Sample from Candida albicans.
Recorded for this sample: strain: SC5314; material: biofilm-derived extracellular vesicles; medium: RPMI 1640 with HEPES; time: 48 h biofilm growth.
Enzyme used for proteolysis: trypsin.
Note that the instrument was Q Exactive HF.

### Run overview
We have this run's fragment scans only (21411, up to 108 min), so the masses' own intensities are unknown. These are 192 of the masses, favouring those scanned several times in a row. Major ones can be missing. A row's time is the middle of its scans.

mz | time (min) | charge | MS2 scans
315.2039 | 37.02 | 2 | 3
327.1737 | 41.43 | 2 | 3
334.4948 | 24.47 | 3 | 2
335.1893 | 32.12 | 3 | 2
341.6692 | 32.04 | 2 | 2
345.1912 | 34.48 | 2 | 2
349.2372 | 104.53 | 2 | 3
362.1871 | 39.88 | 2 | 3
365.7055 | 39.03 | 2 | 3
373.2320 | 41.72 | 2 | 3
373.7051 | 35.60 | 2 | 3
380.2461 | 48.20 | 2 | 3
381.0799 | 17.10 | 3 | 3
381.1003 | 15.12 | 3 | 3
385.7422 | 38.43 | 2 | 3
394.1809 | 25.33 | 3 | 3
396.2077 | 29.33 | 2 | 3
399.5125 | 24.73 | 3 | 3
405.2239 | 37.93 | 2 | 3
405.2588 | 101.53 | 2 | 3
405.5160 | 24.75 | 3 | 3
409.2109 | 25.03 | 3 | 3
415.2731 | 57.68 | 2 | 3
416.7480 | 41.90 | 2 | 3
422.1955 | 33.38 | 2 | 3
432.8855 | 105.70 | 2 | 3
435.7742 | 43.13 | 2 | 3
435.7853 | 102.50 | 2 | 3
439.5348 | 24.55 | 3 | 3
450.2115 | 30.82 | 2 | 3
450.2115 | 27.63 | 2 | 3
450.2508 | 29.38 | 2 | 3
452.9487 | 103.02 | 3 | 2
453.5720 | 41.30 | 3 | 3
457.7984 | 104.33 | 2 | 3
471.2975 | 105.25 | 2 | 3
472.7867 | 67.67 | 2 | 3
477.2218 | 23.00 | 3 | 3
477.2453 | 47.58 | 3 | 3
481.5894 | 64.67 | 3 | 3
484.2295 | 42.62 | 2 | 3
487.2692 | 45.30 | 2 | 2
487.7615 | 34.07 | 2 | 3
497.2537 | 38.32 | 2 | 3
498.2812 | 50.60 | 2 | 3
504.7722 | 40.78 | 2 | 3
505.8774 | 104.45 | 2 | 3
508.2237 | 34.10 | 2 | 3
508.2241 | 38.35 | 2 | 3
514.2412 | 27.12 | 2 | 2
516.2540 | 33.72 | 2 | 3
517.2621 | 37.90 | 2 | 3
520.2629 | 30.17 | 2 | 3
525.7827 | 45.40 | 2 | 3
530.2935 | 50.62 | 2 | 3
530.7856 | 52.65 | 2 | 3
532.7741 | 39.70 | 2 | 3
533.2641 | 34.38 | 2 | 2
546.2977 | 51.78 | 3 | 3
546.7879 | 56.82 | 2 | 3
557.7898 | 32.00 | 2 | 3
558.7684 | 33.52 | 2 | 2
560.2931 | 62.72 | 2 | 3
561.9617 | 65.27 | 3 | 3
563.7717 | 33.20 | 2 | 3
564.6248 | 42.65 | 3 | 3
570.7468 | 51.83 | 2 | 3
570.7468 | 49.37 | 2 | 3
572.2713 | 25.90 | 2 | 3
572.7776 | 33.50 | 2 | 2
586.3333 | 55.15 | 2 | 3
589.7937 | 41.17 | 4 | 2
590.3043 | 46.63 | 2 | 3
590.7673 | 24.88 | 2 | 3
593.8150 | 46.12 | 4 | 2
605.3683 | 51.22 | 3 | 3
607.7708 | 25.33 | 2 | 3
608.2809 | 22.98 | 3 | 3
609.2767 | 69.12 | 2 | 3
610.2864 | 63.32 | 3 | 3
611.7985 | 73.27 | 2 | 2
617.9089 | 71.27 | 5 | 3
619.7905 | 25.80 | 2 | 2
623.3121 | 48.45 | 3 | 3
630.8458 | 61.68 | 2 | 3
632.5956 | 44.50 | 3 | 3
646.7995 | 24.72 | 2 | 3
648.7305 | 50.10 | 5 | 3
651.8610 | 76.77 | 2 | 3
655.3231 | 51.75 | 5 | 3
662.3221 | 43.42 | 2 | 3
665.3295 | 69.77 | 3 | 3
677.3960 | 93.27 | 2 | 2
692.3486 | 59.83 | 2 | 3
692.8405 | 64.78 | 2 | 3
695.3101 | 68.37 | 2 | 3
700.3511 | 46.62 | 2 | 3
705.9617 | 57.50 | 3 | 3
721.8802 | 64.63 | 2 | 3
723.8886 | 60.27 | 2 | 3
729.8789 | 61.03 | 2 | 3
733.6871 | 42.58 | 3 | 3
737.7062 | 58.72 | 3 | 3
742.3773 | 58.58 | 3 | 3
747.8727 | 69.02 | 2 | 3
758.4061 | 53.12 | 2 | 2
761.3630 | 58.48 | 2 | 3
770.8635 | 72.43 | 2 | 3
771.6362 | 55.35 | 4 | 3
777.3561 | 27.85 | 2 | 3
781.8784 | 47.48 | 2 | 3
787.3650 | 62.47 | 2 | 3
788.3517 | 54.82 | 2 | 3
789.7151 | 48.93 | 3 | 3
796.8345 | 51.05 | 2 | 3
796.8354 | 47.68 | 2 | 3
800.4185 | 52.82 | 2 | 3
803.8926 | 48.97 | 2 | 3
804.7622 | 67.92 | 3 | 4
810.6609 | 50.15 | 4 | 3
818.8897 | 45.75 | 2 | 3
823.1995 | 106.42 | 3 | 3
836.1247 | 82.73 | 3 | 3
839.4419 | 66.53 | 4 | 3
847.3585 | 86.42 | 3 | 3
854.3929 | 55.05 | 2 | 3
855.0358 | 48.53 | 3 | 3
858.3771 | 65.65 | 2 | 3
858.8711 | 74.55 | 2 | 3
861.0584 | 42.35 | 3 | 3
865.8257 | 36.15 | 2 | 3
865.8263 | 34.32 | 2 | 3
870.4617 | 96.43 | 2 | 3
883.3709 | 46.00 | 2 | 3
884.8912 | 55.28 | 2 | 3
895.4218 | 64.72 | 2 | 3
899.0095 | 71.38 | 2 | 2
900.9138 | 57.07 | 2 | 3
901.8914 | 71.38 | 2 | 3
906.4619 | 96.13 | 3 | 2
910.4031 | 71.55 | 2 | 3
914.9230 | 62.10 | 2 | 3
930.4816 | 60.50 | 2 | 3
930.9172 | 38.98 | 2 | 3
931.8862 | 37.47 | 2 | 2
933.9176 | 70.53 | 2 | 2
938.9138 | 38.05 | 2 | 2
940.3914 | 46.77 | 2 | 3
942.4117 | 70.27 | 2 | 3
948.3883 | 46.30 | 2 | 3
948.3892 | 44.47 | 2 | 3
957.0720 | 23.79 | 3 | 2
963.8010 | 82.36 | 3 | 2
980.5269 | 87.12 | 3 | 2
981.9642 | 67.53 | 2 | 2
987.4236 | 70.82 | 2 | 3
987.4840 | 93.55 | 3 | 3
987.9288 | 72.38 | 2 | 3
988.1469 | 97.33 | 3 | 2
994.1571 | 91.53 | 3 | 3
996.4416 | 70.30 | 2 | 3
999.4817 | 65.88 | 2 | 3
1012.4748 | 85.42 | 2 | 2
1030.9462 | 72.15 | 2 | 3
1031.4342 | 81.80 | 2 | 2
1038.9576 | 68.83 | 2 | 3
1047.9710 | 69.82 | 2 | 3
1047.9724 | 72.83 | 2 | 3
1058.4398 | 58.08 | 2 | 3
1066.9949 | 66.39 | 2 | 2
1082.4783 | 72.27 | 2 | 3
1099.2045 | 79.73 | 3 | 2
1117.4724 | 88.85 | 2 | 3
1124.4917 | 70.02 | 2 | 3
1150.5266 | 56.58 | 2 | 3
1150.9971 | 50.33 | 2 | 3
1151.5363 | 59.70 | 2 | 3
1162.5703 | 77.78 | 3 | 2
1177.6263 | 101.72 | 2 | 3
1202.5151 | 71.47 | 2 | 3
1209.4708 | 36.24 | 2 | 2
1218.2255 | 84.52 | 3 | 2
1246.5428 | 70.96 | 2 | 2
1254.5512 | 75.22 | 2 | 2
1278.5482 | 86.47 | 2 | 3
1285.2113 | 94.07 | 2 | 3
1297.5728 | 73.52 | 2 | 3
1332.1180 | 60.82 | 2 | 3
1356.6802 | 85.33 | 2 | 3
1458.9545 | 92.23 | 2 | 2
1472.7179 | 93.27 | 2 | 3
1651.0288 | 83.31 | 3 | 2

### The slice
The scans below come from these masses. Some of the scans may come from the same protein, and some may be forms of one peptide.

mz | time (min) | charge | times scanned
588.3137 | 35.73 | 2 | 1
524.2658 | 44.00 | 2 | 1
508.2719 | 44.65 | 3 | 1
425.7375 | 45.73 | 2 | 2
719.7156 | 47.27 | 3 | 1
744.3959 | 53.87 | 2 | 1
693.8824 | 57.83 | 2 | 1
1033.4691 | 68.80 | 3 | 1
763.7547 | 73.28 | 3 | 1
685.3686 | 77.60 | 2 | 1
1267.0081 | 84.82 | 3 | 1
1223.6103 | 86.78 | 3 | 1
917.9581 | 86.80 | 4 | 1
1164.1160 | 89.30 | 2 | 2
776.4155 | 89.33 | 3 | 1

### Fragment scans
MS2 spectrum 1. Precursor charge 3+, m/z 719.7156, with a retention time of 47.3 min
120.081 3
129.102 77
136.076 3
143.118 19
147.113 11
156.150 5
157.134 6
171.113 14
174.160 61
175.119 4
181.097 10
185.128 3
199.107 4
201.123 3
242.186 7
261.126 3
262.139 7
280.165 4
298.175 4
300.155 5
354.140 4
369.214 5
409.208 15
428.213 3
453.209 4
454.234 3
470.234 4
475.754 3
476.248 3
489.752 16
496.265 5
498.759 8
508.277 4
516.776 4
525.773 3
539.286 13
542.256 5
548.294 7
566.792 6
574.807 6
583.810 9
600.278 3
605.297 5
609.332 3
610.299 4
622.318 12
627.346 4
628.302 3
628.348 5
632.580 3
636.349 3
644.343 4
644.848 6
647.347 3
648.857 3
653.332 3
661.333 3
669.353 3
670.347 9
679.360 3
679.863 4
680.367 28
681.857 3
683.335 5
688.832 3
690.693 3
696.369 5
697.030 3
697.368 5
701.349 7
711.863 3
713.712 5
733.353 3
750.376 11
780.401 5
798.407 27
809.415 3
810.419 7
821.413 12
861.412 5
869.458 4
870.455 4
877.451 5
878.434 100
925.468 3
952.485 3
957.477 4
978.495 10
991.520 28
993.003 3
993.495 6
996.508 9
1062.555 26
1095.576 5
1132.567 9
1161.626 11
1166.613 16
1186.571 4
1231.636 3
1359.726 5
Fragment matches: y1 (147.113), y2 (262.139), y3 (409.208), y4 (508.277), y5 (622.318), y6 (750.376), y7 (821.413), y8 (878.434), y9 (991.520), y9(2+) (496.265), y10 (1062.555), y11 (1161.626), y13 (1359.726), y13(2+) (680.367), b2 (171.113), b3 (300.155), b4 (428.213), b5 (542.256), b6 (670.347), b7 (798.407), b9 (996.508), b9(2+) (498.759), b10 (1095.576), b10(2+) (548.294), b11 (1166.613), b11(2+) (583.810), y1-H2O (129.102), y5-NH3 (605.297), y6-NH3 (733.353), y8-NH3 (861.412), b7-H2O (780.401), b8-H2O (877.451), b9-H2O (978.495), b9-H2O(2+) (489.752), b10-H2O(2+) (539.286), b11-H2O(2+) (574.807), a2 (143.118), precursor-H2O(3+) (713.712), int(AI-CO) (157.134), int(PT-H2O) (181.097), int(AI) (185.128), int(PT) (199.107), int(TV) (201.123), int(PTV-H2O) (280.165), int(PTV) (298.175), int(PTVA) (369.214), imm(F) (120.081)
Peptide call: AVEQNKQPTVAIGAQNVFDK - firm

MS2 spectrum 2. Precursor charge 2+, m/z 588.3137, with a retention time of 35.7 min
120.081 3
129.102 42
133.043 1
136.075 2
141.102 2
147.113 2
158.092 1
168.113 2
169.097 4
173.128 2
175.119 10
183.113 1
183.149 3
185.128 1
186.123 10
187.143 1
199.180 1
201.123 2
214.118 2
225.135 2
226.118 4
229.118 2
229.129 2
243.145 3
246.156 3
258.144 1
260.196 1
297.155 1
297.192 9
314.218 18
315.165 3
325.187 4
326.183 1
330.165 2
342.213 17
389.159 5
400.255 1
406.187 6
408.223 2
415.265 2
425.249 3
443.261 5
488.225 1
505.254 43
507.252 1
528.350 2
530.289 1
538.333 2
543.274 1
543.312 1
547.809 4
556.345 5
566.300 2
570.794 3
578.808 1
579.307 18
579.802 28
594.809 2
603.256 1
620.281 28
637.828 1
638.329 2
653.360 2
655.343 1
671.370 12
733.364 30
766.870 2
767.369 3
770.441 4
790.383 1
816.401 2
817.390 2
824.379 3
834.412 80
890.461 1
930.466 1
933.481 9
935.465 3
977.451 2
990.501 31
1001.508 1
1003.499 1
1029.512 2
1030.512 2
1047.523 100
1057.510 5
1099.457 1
Fragment matches: y1 (175.119), y2 (246.156), y3 (406.187), y4 (505.254), y5 (620.281), y6 (733.364), y7 (834.412), y8 (933.481), y9 (990.501), y10 (1047.523), b2 (186.123), b3 (243.145), b4 (342.213), b5 (443.261), b6 (556.345), b7 (671.370), b8 (770.441), b9 (930.466), b10 (1001.508), y1-NH3 (158.092), y2-NH3 (229.129), y3-NH3 (389.159), y4-NH3 (488.225), y5-NH3 (603.256), y7-H2O (816.401), y7-NH3 (817.390), y10-H2O (1029.512), b2-H2O (168.113), b2-NH3 (169.097), b3-H2O (225.135), b3-NH3 (226.118), b4-NH3 (325.187), b5-H2O (425.249), b6-H2O (538.333), b7-H2O (653.360), a4 (314.218), a5 (415.265), a6 (528.350), precursor-H2O(2+) (579.307), precursor-NH3(2+) (579.802), int(VT-CO) (173.128), int(VT-H2O) (183.113), int(VT) (201.123), int(GGV) (214.118), int(LD) (229.118), int(GVT) (258.144), int(GGVT) (315.165), int(TLD) (330.165), imm(C(cam)) (133.043), y10-H2O iso1 (1030.512)
Peptide call: KGGVTLDVC[+57.0215]AR - firm

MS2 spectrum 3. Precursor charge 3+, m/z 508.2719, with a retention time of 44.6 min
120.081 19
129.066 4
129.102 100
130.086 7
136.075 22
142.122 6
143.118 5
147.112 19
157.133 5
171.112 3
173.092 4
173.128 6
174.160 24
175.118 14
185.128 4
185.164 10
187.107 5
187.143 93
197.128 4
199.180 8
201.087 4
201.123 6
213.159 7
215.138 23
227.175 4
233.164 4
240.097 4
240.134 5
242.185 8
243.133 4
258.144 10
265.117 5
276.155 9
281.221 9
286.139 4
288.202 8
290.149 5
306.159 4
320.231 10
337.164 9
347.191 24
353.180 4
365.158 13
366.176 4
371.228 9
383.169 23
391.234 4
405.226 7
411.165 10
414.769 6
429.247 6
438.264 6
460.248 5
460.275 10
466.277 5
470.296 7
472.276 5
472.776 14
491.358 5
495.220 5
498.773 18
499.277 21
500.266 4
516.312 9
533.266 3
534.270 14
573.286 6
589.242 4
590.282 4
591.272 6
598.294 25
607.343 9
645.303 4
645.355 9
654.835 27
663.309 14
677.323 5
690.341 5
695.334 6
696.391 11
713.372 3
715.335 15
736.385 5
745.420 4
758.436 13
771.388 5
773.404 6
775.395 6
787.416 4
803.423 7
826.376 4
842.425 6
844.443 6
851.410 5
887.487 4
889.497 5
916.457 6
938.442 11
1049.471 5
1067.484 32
Fragment matches: y1 (147.112), y2 (276.155), y3 (347.191), y4 (460.275), y5 (607.343), y6 (736.385), y7 (851.410), y8 (938.442), y9 (1067.484), y10(2+) (598.294), y11(2+) (654.835), b2 (215.138), b7 (787.416), b8 (916.457), y1-H2O (129.102), y1-NH3 (130.086), y2-H2O (258.144), y9-H2O (1049.471), b2-H2O (197.128), a2 (187.143), int(IKE) (371.228), imm(F) (120.081)
Peptide call: TIIKESDEFIAEK - firm
Likely interfering peptide: LDHEVTYEEVMR (3+), giving y1 (175.118), y2 (306.159), b3 (366.176), y3 (405.226), b4 (495.220), y4 (534.270), y5 (663.309), b6 (695.334), y6 (826.376)

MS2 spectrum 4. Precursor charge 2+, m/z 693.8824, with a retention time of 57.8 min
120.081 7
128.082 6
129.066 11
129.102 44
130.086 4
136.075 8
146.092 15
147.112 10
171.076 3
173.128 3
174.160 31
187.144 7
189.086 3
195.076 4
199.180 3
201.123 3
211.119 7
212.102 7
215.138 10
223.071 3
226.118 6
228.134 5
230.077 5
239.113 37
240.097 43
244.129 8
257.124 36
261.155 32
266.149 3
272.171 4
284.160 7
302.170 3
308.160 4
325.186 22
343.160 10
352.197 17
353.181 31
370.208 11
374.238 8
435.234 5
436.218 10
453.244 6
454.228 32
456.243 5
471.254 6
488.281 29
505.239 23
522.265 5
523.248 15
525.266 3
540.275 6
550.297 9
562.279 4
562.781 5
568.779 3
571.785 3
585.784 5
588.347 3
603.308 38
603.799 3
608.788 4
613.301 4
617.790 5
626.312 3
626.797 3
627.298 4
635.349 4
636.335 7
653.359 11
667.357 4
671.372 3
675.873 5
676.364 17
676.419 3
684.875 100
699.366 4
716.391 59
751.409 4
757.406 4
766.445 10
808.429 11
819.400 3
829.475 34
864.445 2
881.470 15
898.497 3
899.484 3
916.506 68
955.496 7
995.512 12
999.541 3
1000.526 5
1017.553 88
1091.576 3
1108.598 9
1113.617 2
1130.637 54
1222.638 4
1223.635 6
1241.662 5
Fragment matches: y1 (147.112), y2 (261.155), y3 (374.238), y4 (488.281), y5 (603.308), y6 (716.391), y7 (829.475), y8 (916.506), y9 (1017.553), y10 (1130.637), b2 (257.124), b3 (370.208), b4 (471.254), b6 (671.372), b8 (899.484), y1-H2O (129.102), y1-NH3 (130.086), y2-NH3 (244.129), y6-NH3 (699.366), y8-H2O (898.497), y9-H2O (999.541), y9-NH3 (1000.526), y10-NH3 (1113.617), y11-NH3 (1241.662), b2-H2O (239.113), b2-NH3 (240.097), b3-H2O (352.197), b3-NH3 (353.181), b4-H2O (453.244), b4-NH3 (454.228), b5-H2O (540.275), b6-H2O (653.359), b7-H2O (766.445), b8-H2O (881.470), b9-H2O (995.512), b10-H2O (1108.598), b11-H2O (1222.638), precursor-H2O(2+) (684.875), int(TS-H2O) (171.076), int(SI-CO) (173.128), int(IT-CO) (187.144), int(TS) (189.086), int(SI) (201.123), int(IT) (215.138), int(NL) (228.134), int(DN) (230.077), int(ITS-H2O) (284.160), int(ITS) (302.170), int(IDN) (343.160), int(IIDN) (456.243), b11-H2O iso1 (1223.635)
Peptide call: QQITSIIDNLNK - firm

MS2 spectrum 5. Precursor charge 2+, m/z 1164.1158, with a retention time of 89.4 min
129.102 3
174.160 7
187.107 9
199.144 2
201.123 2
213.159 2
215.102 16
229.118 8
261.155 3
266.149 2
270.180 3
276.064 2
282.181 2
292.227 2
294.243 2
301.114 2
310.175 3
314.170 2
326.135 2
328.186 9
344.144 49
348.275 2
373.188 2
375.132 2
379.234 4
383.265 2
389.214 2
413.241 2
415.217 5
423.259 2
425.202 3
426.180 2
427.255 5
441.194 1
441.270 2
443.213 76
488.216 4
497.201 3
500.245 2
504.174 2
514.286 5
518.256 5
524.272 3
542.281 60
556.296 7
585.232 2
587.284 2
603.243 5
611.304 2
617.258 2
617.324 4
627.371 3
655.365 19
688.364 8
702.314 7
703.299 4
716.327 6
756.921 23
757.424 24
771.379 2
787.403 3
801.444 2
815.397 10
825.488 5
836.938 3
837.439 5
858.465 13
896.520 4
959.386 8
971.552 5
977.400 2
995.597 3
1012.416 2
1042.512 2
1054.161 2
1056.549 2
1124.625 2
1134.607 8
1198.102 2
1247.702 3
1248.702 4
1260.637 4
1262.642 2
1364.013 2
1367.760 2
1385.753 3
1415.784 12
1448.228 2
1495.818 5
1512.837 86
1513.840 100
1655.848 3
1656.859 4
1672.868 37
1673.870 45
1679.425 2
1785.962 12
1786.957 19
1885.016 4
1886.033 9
Fragment matches: y2 (261.155), y3 (389.214), y4 (518.256), y5 (617.324), y6 (688.364), y7 (801.444), y8 (858.465), y9 (971.552), y10 (1134.607), y11 (1247.702), y13 (1415.784), y14 (1512.837), y14(2+) (756.921), y15 (1672.868), y15(2+) (836.938), y16 (1785.962), y17 (1885.016), b2 (215.102), b3 (344.144), b4 (443.213), b5 (542.281), b6 (655.365), b7 (815.397), y1-H2O (129.102), y4-H2O (500.245), y14-NH3 (1495.818), y15-NH3 (1655.848), b3-H2O (326.135), b4-H2O (425.202), b5-H2O (524.272), a2 (187.107), a4 (415.217), a5 (514.286), a6 (627.371), a7 (787.403), int(VV) (199.144), int(VE-CO) (201.123), int(VI) (213.159), int(VE) (229.118), int(PPA) (266.149), int(PAL) (282.181), int(VEV-H2O) (310.175), int(VEV) (328.186), int(VIC[+57.0215]) (373.188), int(PPAL) (379.234), int(LAVE) (413.241), int(C[+57.0215]PPA) (426.180), int(VEVV) (427.255), int(EVVI) (441.270), y14(2+) iso1 (757.424), y15(2+) iso1 (837.439), y11 iso1 (1248.702), y14 iso1 (1513.840), y15-NH3 iso1 (1656.859), y15 iso1 (1673.870), y16 iso1 (1786.957)
Peptide call: DVEVVIC[+57.0215]PPALYLGLAVEQNK - firm

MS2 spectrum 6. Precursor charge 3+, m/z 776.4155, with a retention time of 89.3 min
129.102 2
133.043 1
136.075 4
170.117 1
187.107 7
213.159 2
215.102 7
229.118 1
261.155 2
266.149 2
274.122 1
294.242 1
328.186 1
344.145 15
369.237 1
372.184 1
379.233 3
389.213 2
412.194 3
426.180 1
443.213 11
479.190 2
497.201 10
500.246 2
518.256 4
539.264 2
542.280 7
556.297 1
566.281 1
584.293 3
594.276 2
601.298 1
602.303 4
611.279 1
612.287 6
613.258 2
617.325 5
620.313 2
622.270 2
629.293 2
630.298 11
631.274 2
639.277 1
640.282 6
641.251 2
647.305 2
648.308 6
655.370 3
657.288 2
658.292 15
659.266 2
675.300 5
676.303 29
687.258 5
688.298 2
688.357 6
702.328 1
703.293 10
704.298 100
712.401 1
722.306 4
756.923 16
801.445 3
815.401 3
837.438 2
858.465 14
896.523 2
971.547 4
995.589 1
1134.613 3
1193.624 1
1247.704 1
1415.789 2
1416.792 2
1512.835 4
The same neutral mass as scan 5, in a different charge state and at about the same time. Shared peaks include that scan's y7, y8, y9, y10, y11, y13, y14 and y14(2+).
Fragment matches: y2 (261.155), y3 (389.213), y4 (518.256), y5 (617.325), y6 (688.357), y7 (801.445), y8 (858.465), y9 (971.547), y10 (1134.613), y11 (1247.704), y13 (1415.789), y14 (1512.835), y14(2+) (756.923), b2 (215.102), b3 (344.145), b4 (443.213), b5 (542.280), b6 (655.370), b7 (815.401), b11 (1193.624), y1-H2O (129.102), y3-NH3 (372.184), y4-H2O (500.246), a2 (187.107), int(PPA) (266.149), int(VEV) (328.186), int(PPAL) (379.233), int(C[+57.0215]PPA) (426.180), imm(C(cam)) (133.043), imm(Y) (136.075), y13 iso1 (1416.792)
Peptide call: DVEVVIC[+57.0215]PPALYLGLAVEQNK - firm

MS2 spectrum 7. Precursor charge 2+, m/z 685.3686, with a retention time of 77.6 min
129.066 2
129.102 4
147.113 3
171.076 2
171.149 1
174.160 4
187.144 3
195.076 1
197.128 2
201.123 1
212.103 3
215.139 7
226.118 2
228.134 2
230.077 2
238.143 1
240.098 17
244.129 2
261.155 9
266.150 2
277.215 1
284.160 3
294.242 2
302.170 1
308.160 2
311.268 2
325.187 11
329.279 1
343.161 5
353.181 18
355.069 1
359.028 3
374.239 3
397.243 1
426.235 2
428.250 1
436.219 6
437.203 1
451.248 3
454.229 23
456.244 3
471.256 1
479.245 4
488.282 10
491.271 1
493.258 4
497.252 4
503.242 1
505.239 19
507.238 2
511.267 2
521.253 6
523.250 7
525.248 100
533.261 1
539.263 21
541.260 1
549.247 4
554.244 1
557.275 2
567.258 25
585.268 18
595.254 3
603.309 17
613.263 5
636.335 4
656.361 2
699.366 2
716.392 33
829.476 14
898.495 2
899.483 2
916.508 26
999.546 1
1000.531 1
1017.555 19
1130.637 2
Relative to scan 4, this peptide measures about 17.03 Da lighter. The peaks in common include scan 4's y3, y4, y5, y6, y7, y8, y9 and y10. Moved by the same mass: scan 4's b2 to 240.098, b3 to 353.181, b4 to 454.229.
Fragment matches: y1 (147.113), y2 (261.155), y3 (374.239), y4 (488.282), y5 (603.309), y6 (716.392), y7 (829.476), y8 (916.508), y9 (1017.555), y10 (1130.637), b2 (240.098), b3 (353.181), b4 (454.229), b5 (541.260), y1-H2O (129.102), y2-NH3 (244.129), y4-NH3 (471.256), y6-NH3 (699.366), y8-H2O (898.495), y8-NH3 (899.483), y9-H2O (999.546), y9-NH3 (1000.531), b4-H2O (436.219), b4-NH3 (437.203), b5-H2O (523.250), b6-H2O (636.335), a2 (212.103), a3 (325.187), a4 (426.235), int(IT-CO) (187.144), int(IT-H2O) (197.128), int(SI) (201.123), int(IT) (215.139), int(NL) (228.134), int(DN) (230.077), int(ITS-H2O) (284.160), int(ITS) (302.170), int(IDN) (343.161), int(IIDN) (456.244)
Peptide call: [-17.0265]-QQITSIIDNLNK - firm

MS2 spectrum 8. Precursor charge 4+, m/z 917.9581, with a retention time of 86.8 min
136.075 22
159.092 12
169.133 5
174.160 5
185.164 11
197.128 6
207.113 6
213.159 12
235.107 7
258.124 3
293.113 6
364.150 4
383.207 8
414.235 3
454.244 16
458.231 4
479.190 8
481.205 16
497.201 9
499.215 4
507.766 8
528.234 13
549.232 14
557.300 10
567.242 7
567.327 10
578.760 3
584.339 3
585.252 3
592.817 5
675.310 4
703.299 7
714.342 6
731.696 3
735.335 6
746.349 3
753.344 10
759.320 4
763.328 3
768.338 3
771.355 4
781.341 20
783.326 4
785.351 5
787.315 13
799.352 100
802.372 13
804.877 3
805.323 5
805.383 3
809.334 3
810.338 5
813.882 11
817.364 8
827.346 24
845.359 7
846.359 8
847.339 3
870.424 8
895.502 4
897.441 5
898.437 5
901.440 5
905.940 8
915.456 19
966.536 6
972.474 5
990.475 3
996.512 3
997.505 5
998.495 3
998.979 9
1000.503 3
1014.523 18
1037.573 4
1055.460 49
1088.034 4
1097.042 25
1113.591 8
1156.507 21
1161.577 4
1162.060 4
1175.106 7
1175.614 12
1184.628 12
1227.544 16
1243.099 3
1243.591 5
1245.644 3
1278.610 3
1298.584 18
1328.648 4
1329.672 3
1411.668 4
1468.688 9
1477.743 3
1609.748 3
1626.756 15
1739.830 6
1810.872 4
Fragment matches: y6 (714.342), y9 (1055.460), y9(2+) (528.234), y10 (1156.507), y10(2+) (578.760), y11 (1227.544), y12 (1298.584), y13 (1411.668), y14 (1468.688), y16 (1626.756), y16(2+) (813.882), y17 (1739.830), y17(2+) (870.424), y18 (1810.872), y18(2+) (905.940), y19(2+) (998.979), y21(2+) (1097.042), y21(3+) (731.696), y23(2+) (1243.099), y24(2+) (1278.610), b2 (213.159), b7 (802.372), b8 (915.456), b9 (1014.523), b10 (1113.591), b11 (1184.628), y16-H2O(2+) (804.877), y19-NH3(2+) (990.475), y21-H2O(2+) (1088.034), b7-NH3 (785.351), b8-H2O (897.441), b9-H2O (996.512), b9-NH3 (997.505), b12-H2O (1329.672), a2 (185.164), int(PV-CO) (169.133), int(PV) (197.128), int(AY-CO) (207.113), int(AY) (235.107), int(WA) (258.124), int(YE) (293.113), int(AYE) (364.150), int(PVW) (383.207), int(SNIV) (414.235), int(PVWA) (454.244), int(EETH) (497.201), int(PVWAI) (567.327), imm(Y) (136.075), imm(W) (159.092), y16-H2O(2+) iso1 (805.383), b8-H2O iso1 (898.437), y23(2+) iso1 (1243.591)
Peptide call: IVSDWSNIVVAYEPVWAIGTGLAATPEDAEETHK - firm

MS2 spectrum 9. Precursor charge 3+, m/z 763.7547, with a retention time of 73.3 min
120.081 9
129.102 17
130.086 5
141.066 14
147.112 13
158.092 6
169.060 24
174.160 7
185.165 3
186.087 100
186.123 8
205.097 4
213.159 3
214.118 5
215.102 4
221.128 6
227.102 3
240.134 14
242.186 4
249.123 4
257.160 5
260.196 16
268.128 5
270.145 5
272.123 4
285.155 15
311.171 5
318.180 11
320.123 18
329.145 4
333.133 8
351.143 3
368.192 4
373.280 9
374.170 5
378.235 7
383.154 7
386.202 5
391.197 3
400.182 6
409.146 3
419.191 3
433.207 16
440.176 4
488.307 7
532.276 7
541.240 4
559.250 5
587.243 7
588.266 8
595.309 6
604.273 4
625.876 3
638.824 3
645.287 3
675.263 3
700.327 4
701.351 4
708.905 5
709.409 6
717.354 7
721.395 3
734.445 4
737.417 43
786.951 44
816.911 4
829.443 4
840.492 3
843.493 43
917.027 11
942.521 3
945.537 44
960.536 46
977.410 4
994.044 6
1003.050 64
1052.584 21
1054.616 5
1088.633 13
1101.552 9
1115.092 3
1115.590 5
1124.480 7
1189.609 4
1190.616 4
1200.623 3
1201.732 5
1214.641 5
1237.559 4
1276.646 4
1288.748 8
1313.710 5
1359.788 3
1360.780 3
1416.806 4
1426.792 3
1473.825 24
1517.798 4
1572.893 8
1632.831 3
Fragment matches: y1 (147.112), y2 (260.196), y3 (373.280), y4 (488.307), y6 (734.445), y8 (960.536), y9 (1088.633), y11 (1288.748), y12 (1359.788), y13 (1416.806), y13(2+) (708.905), y14 (1473.825), y14(2+) (737.417), y15 (1572.893), y15(2+) (786.951), y16(2+) (843.493), y17(2+) (917.027), y18(2+) (945.537), y19(2+) (1003.050), y20(2+) (1052.584), b2 (186.087), b3 (285.155), b4 (400.182), b6 (604.273), b7 (717.354), y1-H2O (129.102), y1-NH3 (130.086), y2-H2O (242.186), y8-H2O (942.521), y19-H2O(2+) (994.044), b2-NH3 (169.060), b3-NH3 (268.128), b4-NH3 (383.154), b5-NH3 (440.176), b6-NH3 (587.243), b7-NH3 (700.327), a2 (158.092), a3 (257.160), int(LV-CO) (185.165), int(NV-CO) (186.123), int(GF) (205.097), int(LV) (213.159), int(NV) (214.118), int(VD) (215.102), int(PE) (227.102), int(VDG) (272.123), int(GFL) (318.180), int(DGF) (320.123), int(NVD) (329.145), int(PEF) (374.170), int(VDGF) (419.191), int(DGFL) (433.207), int(PEFVD) (588.266), int(PEFVDI) (701.351), imm(F) (120.081), y13(2+) iso1 (709.409), y12 iso1 (1360.780)
Peptide call: ANVDGFLVGGASLKPEFVDIIK - firm

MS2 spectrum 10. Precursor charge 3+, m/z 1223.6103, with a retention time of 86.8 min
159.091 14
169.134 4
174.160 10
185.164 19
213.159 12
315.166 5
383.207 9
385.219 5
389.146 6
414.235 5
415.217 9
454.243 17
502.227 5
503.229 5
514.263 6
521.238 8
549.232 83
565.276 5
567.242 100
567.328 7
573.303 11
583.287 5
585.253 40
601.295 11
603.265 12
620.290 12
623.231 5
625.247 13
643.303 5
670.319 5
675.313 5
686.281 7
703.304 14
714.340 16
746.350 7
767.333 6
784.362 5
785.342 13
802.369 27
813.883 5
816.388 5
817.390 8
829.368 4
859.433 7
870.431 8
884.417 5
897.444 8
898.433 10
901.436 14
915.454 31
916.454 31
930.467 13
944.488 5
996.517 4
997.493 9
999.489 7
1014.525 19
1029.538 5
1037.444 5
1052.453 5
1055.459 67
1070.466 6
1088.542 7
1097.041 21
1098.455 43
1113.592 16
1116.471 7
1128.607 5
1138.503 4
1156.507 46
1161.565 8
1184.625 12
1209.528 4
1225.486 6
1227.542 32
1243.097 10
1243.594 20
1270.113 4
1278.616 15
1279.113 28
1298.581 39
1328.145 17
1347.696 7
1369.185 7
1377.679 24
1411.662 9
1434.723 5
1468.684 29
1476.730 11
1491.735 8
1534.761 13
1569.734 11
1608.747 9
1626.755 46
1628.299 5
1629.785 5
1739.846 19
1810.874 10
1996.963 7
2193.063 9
The same neutral mass as scan 8, in a different charge state and at about the same time. Recurring here: scan 8's y16, y16(2+), y17, y17(2+), y18, y21(2+), y23(2+) and y24(2+).
Fragment matches: y3 (385.219), y4 (514.263), y5 (643.303), y6 (714.340), y7 (829.368), y9 (1055.459), y10 (1156.507), y11 (1227.542), y12 (1298.581), y13 (1411.662), y14 (1468.684), y15 (1569.734), y16 (1626.755), y16(2+) (813.883), y17 (1739.846), y17(2+) (870.431), y18 (1810.874), y19 (1996.963), y21 (2193.063), y21(2+) (1097.041), y22(2+) (1161.565), y23(2+) (1243.097), y24(2+) (1278.616), y25(2+) (1328.145), y26(2+) (1377.679), y29(2+) (1534.761), b2 (213.159), b4 (415.217), b5 (601.295), b7 (802.369), b8 (915.454), b9 (1014.525), b10 (1113.592), b11 (1184.625), b12 (1347.696), b13 (1476.730), y9-H2O (1037.444), y10-H2O (1138.503), y11-H2O (1209.528), y16-H2O (1608.747), y24-NH3(2+) (1270.113), b5-H2O (583.287), b6-H2O (670.319), b7-H2O (784.362), b7-NH3 (785.342), b8-H2O (897.444), b8-NH3 (898.433), b9-H2O (996.517), b9-NH3 (997.493), a2 (185.164), a5 (573.303), int(SNI) (315.166), int(PVW) (383.207), int(SDW) (389.146), int(SNIV) (414.235), int(PVWA) (454.243), int(PVWAI) (567.328), imm(W) (159.091), b8 iso1 (916.454), y23(2+) iso1 (1243.594), y24(2+) iso1 (1279.113)
Peptide call: IVSDWSNIVVAYEPVWAIGTGLAATPEDAEETHK - firm

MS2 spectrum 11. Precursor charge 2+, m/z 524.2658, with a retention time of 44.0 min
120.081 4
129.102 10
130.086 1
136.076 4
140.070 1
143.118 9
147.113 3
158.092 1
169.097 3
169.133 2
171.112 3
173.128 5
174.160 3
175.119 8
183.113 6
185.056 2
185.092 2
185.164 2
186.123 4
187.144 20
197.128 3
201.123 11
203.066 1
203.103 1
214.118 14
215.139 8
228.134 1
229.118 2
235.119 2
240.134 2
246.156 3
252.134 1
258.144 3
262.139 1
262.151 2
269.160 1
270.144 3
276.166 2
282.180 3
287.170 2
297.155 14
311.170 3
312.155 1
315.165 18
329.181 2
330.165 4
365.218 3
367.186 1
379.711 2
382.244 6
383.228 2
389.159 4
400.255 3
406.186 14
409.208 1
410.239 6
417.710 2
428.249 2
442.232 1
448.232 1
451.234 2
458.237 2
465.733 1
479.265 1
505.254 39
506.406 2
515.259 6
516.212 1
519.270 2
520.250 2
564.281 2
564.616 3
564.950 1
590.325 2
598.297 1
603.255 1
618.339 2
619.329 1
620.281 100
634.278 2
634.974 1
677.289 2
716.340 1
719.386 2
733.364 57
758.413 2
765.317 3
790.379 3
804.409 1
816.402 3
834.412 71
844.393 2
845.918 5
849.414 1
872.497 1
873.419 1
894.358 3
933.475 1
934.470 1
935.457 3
Compared with scan 2, the neutral mass is about 128.10 Da lighter. The peaks in common include that scan's y1, y2, y3, y4, y5, y6, y7 and y8. Moved by the same mass: scan 2's b4 to 214.118 (b3 here), b5 to 315.165 (b4 here), b6 to 428.249 (b5 here), b10 to 873.419 (b9 here).
Fragment matches: y1 (175.119), y2 (246.156), y3 (406.186), y4 (505.254), y5 (620.281), y6 (733.364), y6(2+) (367.186), y7 (834.412), y7(2+) (417.710), y8 (933.475), b3 (214.118), b4 (315.165), b5 (428.249), b9 (873.419), y1-NH3 (158.092), y3-NH3 (389.159), y5-NH3 (603.255), y6-NH3 (716.340), y7-H2O (816.402), y8-H2O(2+) (458.237), b4-H2O (297.155), b5-H2O (410.239), a3 (186.123), a4 (287.170), a5 (400.255), precursor-H2O(2+) (515.259), int(VT-CO) (173.128), int(VT-H2O) (183.113), int(TL-CO) (187.144), int(TL-H2O) (197.128), int(VT) (201.123), int(TL) (215.139), int(LD) (229.118), int(GVT-H2O) (240.134), int(GVT) (258.144), int(TLD-H2O) (312.155), int(TLD) (330.165)
Peptide call: GGVTLDVC[+57.0215]AR - firm

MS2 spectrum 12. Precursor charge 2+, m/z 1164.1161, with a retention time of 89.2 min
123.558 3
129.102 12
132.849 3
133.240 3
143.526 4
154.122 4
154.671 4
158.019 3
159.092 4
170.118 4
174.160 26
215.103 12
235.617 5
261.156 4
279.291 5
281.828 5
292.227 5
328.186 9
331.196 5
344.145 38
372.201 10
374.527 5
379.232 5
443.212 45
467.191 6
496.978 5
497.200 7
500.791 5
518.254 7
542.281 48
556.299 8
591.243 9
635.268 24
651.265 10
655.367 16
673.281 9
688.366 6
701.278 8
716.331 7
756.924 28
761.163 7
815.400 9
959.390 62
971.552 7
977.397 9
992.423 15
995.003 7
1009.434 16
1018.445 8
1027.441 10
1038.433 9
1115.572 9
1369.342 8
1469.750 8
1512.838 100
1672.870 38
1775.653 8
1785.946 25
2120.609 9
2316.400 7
The same precursor as scan 5 and at about the same time. Recurring here: that scan's y2, y4, y6, y9, y14, y14(2+), y15 and y16.
Fragment matches: y2 (261.156), y4 (518.254), y6 (688.366), y9 (971.552), y14 (1512.838), y14(2+) (756.924), y15 (1672.870), y16 (1785.946), b2 (215.103), b3 (344.145), b4 (443.212), b5 (542.281), b6 (655.367), b7 (815.400), b13 (1469.750), y1-H2O (129.102), int(VEV) (328.186), int(PPAL) (379.232)
Peptide call: DVEVVIC[+57.0215]PPALYLGLAVEQNK - firm

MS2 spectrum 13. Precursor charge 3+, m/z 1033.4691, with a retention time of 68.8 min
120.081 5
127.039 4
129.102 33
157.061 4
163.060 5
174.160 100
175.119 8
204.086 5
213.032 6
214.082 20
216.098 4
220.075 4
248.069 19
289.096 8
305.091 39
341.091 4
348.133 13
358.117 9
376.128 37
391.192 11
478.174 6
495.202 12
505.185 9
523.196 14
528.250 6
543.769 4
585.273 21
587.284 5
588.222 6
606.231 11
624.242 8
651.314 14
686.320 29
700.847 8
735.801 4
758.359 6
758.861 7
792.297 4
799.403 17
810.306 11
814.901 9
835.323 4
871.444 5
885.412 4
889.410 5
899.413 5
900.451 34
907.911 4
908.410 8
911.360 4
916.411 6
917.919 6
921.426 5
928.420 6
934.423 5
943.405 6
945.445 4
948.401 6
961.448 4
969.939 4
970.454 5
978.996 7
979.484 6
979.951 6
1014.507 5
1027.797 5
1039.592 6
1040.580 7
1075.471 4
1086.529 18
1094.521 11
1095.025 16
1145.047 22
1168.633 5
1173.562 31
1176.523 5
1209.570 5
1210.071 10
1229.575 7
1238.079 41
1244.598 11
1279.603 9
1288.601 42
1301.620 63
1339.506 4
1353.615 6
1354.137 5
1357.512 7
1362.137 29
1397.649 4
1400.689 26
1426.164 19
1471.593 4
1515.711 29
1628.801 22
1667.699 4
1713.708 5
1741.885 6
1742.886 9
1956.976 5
Fragment matches: y1 (175.119), y3 (391.192), y4 (528.250), y5 (585.273), y6 (686.320), y7 (799.403), y8 (900.451), y9 (1086.529), y9(2+) (543.769), y10 (1173.562), y10(2+) (587.284), y11 (1244.598), y12 (1301.620), y12(2+) (651.314), y13 (1400.689), y13(2+) (700.847), y14 (1515.711), y14(2+) (758.359), y15 (1628.801), y15(2+) (814.901), y16 (1741.885), y16(2+) (871.444), y18 (1956.976), y18(2+) (978.996), y19(2+) (1014.507), y20(2+) (1094.521), y21(2+) (1145.047), y22(2+) (1209.570), y23(2+) (1238.079), y24(2+) (1288.601), y25(2+) (1362.137), y26(2+) (1397.649), y27(2+) (1426.164), b2 (248.069), b3 (305.091), b4 (376.128), b5 (523.196), b6 (624.242), b8 (810.306), b9 (911.360), b13 (1357.512), y23-NH3(2+) (1229.575), y24-H2O(2+) (1279.603), y25-NH3(2+) (1353.615), b4-H2O (358.117), b5-H2O (505.185), b6-H2O (606.231), b8-H2O (792.297), b13-H2O (1339.506), a2 (220.075), a4 (348.133), a5 (495.202), precursor-NH3(3+) (1027.797), int(SQ) (216.098), int(C[+57.0215]GA) (289.096), imm(F) (120.081), y14(2+) iso1 (758.861), y20(2+) iso1 (1095.025), y22(2+) iso1 (1210.071), y16 iso1 (1742.886)
Peptide call: SC[+57.0215]GAFTGETC[+57.0215]ASQILDVGASWTLTGHSER - firm

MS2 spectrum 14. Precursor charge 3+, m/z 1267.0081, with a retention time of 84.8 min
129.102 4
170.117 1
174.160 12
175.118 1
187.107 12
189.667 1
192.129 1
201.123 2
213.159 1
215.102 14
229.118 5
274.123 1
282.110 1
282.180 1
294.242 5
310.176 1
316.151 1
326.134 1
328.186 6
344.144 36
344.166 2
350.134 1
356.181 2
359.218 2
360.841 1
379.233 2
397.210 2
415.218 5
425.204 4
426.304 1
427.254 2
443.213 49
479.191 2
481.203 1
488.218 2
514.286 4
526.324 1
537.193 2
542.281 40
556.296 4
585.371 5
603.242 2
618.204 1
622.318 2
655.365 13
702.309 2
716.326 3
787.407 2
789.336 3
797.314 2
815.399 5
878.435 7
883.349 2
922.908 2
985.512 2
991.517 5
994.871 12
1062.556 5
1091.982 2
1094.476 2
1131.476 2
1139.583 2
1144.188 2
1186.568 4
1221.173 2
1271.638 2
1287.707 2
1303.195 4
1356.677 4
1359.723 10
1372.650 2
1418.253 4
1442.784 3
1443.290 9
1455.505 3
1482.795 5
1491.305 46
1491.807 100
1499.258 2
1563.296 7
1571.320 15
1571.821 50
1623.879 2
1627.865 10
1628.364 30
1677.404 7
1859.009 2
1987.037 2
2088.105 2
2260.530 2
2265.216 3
Fragment matches: y5 (622.318), y8 (878.435), y9 (991.517), y10 (1062.556), y13 (1359.723), y18 (1987.037), y27(2+) (1442.784), y28(2+) (1491.305), y29(2+) (1571.320), y30(2+) (1627.865), y31(2+) (1677.404), b2 (215.102), b3 (344.144), b4 (443.213), b5 (542.281), b6 (655.365), b7 (815.399), b12 (1356.677), y1-H2O (129.102), y28-NH3(2+) (1482.795), b3-H2O (326.134), b4-H2O (425.204), a2 (187.107), a3 (316.151), a4 (415.218), a5 (514.286), int(TV) (201.123), int(VI) (213.159), int(VE) (229.118), int(IC[+57.0215]) (274.123), int(PAL) (282.180), int(VEV-H2O) (310.176), int(VEV) (328.186), int(PPAL) (379.233), int(VEVV) (427.254), y27(2+) iso1 (1443.290), y28(2+) iso1 (1491.807), y29(2+) iso1 (1571.821), y30(2+) iso1 (1628.364)
Peptide call: DVEVVIC[+57.0215]PPALYLGLAVEQNKQPTVAIGAQNVFDK selected as M+3 - good

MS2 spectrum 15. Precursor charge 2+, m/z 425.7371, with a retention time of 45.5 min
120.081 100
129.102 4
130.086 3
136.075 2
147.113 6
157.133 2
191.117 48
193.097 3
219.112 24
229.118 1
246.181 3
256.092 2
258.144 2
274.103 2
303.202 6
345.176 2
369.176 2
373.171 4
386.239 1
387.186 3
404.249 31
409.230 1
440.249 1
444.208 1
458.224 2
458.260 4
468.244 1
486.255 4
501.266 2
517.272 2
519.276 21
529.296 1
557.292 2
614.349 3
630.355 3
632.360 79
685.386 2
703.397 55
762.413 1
Fragment matches: y1 (147.113), y2 (246.181), y3 (303.202), y4 (404.249), y5 (519.276), y6 (632.360), y7 (703.397), b2 (219.112), y1-H2O (129.102), y1-NH3 (130.086), y4-H2O (386.239), y5-H2O (501.266), y6-H2O (614.349), y7-H2O (685.386), a2 (191.117), int(LD) (229.118), int(DTG-H2O) (256.092), int(TGV) (258.144), int(DTG) (274.103), int(DTGV) (373.171), int(LDTG) (387.186), imm(F) (120.081)
Peptide call: FALDTGVK - firm

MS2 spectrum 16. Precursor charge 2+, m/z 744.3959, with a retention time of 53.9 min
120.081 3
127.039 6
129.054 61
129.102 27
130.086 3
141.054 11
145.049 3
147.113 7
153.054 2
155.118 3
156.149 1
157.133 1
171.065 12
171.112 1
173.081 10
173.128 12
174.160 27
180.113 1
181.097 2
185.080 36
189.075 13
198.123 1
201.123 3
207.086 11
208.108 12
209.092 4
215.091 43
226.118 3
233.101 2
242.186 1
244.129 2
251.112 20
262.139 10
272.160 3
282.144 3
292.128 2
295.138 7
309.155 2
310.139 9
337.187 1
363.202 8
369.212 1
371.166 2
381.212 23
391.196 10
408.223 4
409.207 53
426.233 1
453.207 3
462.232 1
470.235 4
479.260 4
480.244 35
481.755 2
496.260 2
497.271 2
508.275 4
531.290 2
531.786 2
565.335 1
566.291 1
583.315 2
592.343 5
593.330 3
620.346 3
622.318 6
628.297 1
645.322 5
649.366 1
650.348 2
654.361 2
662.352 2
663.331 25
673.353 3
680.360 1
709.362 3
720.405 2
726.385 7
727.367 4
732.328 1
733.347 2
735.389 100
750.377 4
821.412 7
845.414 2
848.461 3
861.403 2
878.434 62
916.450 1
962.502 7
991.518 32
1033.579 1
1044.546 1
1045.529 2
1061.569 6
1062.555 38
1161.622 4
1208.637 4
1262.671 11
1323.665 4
Against scan 1, this peptide measures about 669.35 Da lighter. The peaks in common include that scan's y6, y7, y8, y9, y9(2+), y10, y11 and y13(2+). Moved by the same mass: scan 1's b10 to 426.233 (b4 here), b11 to 497.271 (b5 here).
Fragment matches: y1 (147.113), y2 (262.139), y3 (409.207), y4 (508.275), y5 (622.318), y6 (750.377), y7 (821.412), y8 (878.434), y9 (991.518), y9(2+) (496.260), y10 (1062.555), y10(2+) (531.786), y11 (1161.622), y12 (1262.671), y13(2+) (680.360), b2 (226.118), b4 (426.233), b5 (497.271), y1-H2O (129.102), y1-NH3 (130.086), y2-H2O (244.129), y3-H2O (391.196), y6-NH3 (733.347), y8-NH3 (861.403), y10-H2O (1044.546), y10-NH3 (1045.529), b2-H2O (208.108), b2-NH3 (209.092), b3-H2O (309.155), b3-NH3 (310.139), b4-H2O (408.223), b5-H2O (479.260), b5-NH3 (480.244), b6-H2O (592.343), b6-NH3 (593.330), b7-H2O (649.366), b7-NH3 (650.348), b8-H2O (720.405), b9-H2O (848.461), b10-H2O (962.502), b11-H2O (1061.569), b12-H2O (1208.637), b13-H2O (1323.665), a2 (198.123), precursor-H2O(2+) (735.389), int(VA) (171.112), int(TV-CO) (173.128), int(TV) (201.123), int(TVA) (272.160), int(PTVA) (369.212), int(GAQN) (371.166), imm(F) (120.081)
Peptide call: QPTVAIGAQNVFDK - firm

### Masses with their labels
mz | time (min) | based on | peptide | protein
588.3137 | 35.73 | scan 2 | KGGVTLDVC[+57.0215]AR | TPI1
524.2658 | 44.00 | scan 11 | GGVTLDVC[+57.0215]AR | TPI1
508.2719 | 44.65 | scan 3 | TIIKESDEFIAEK | TPI1
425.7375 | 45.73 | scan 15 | FALDTGVK | TPI1
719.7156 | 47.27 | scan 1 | AVEQNKQPTVAIGAQNVFDK | TPI1
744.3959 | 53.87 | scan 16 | QPTVAIGAQNVFDK | TPI1
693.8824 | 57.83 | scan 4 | QQITSIIDNLNK | TPI1
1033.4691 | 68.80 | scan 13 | SC[+57.0215]GAFTGETC[+57.0215]ASQILDVGASWTLTGHSER | TPI1
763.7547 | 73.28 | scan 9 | ANVDGFLVGGASLKPEFVDIIK | TPI1
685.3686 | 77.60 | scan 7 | [-17.0265]-QQITSIIDNLNK | TPI1
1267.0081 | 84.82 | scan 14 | DVEVVIC[+57.0215]PPALYLGLAVEQNKQPTVAIGAQNVFDK selected as M+3 | TPI1
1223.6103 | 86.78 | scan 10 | IVSDWSNIVVAYEPVWAIGTGLAATPEDAEETHK | TPI1
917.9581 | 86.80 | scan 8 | IVSDWSNIVVAYEPVWAIGTGLAATPEDAEETHK | TPI1
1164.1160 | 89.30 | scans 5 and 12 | DVEVVIC[+57.0215]PPALYLGLAVEQNK | TPI1
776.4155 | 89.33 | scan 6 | DVEVVIC[+57.0215]PPALYLGLAVEQNK | TPI1

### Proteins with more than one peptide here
- Scans 1, 2, 3, 4, 5, 6, 7, 8, 9, 10, 11, 12, 13, 14, 15 and 16: 12 peptides of Triosephosphate isomerase (TPI1, Q9P940). These scans cover residues 18-29, 35-98, 100-112, 115-122, 135-145, 153-186 and 224-245 of its 248 residues.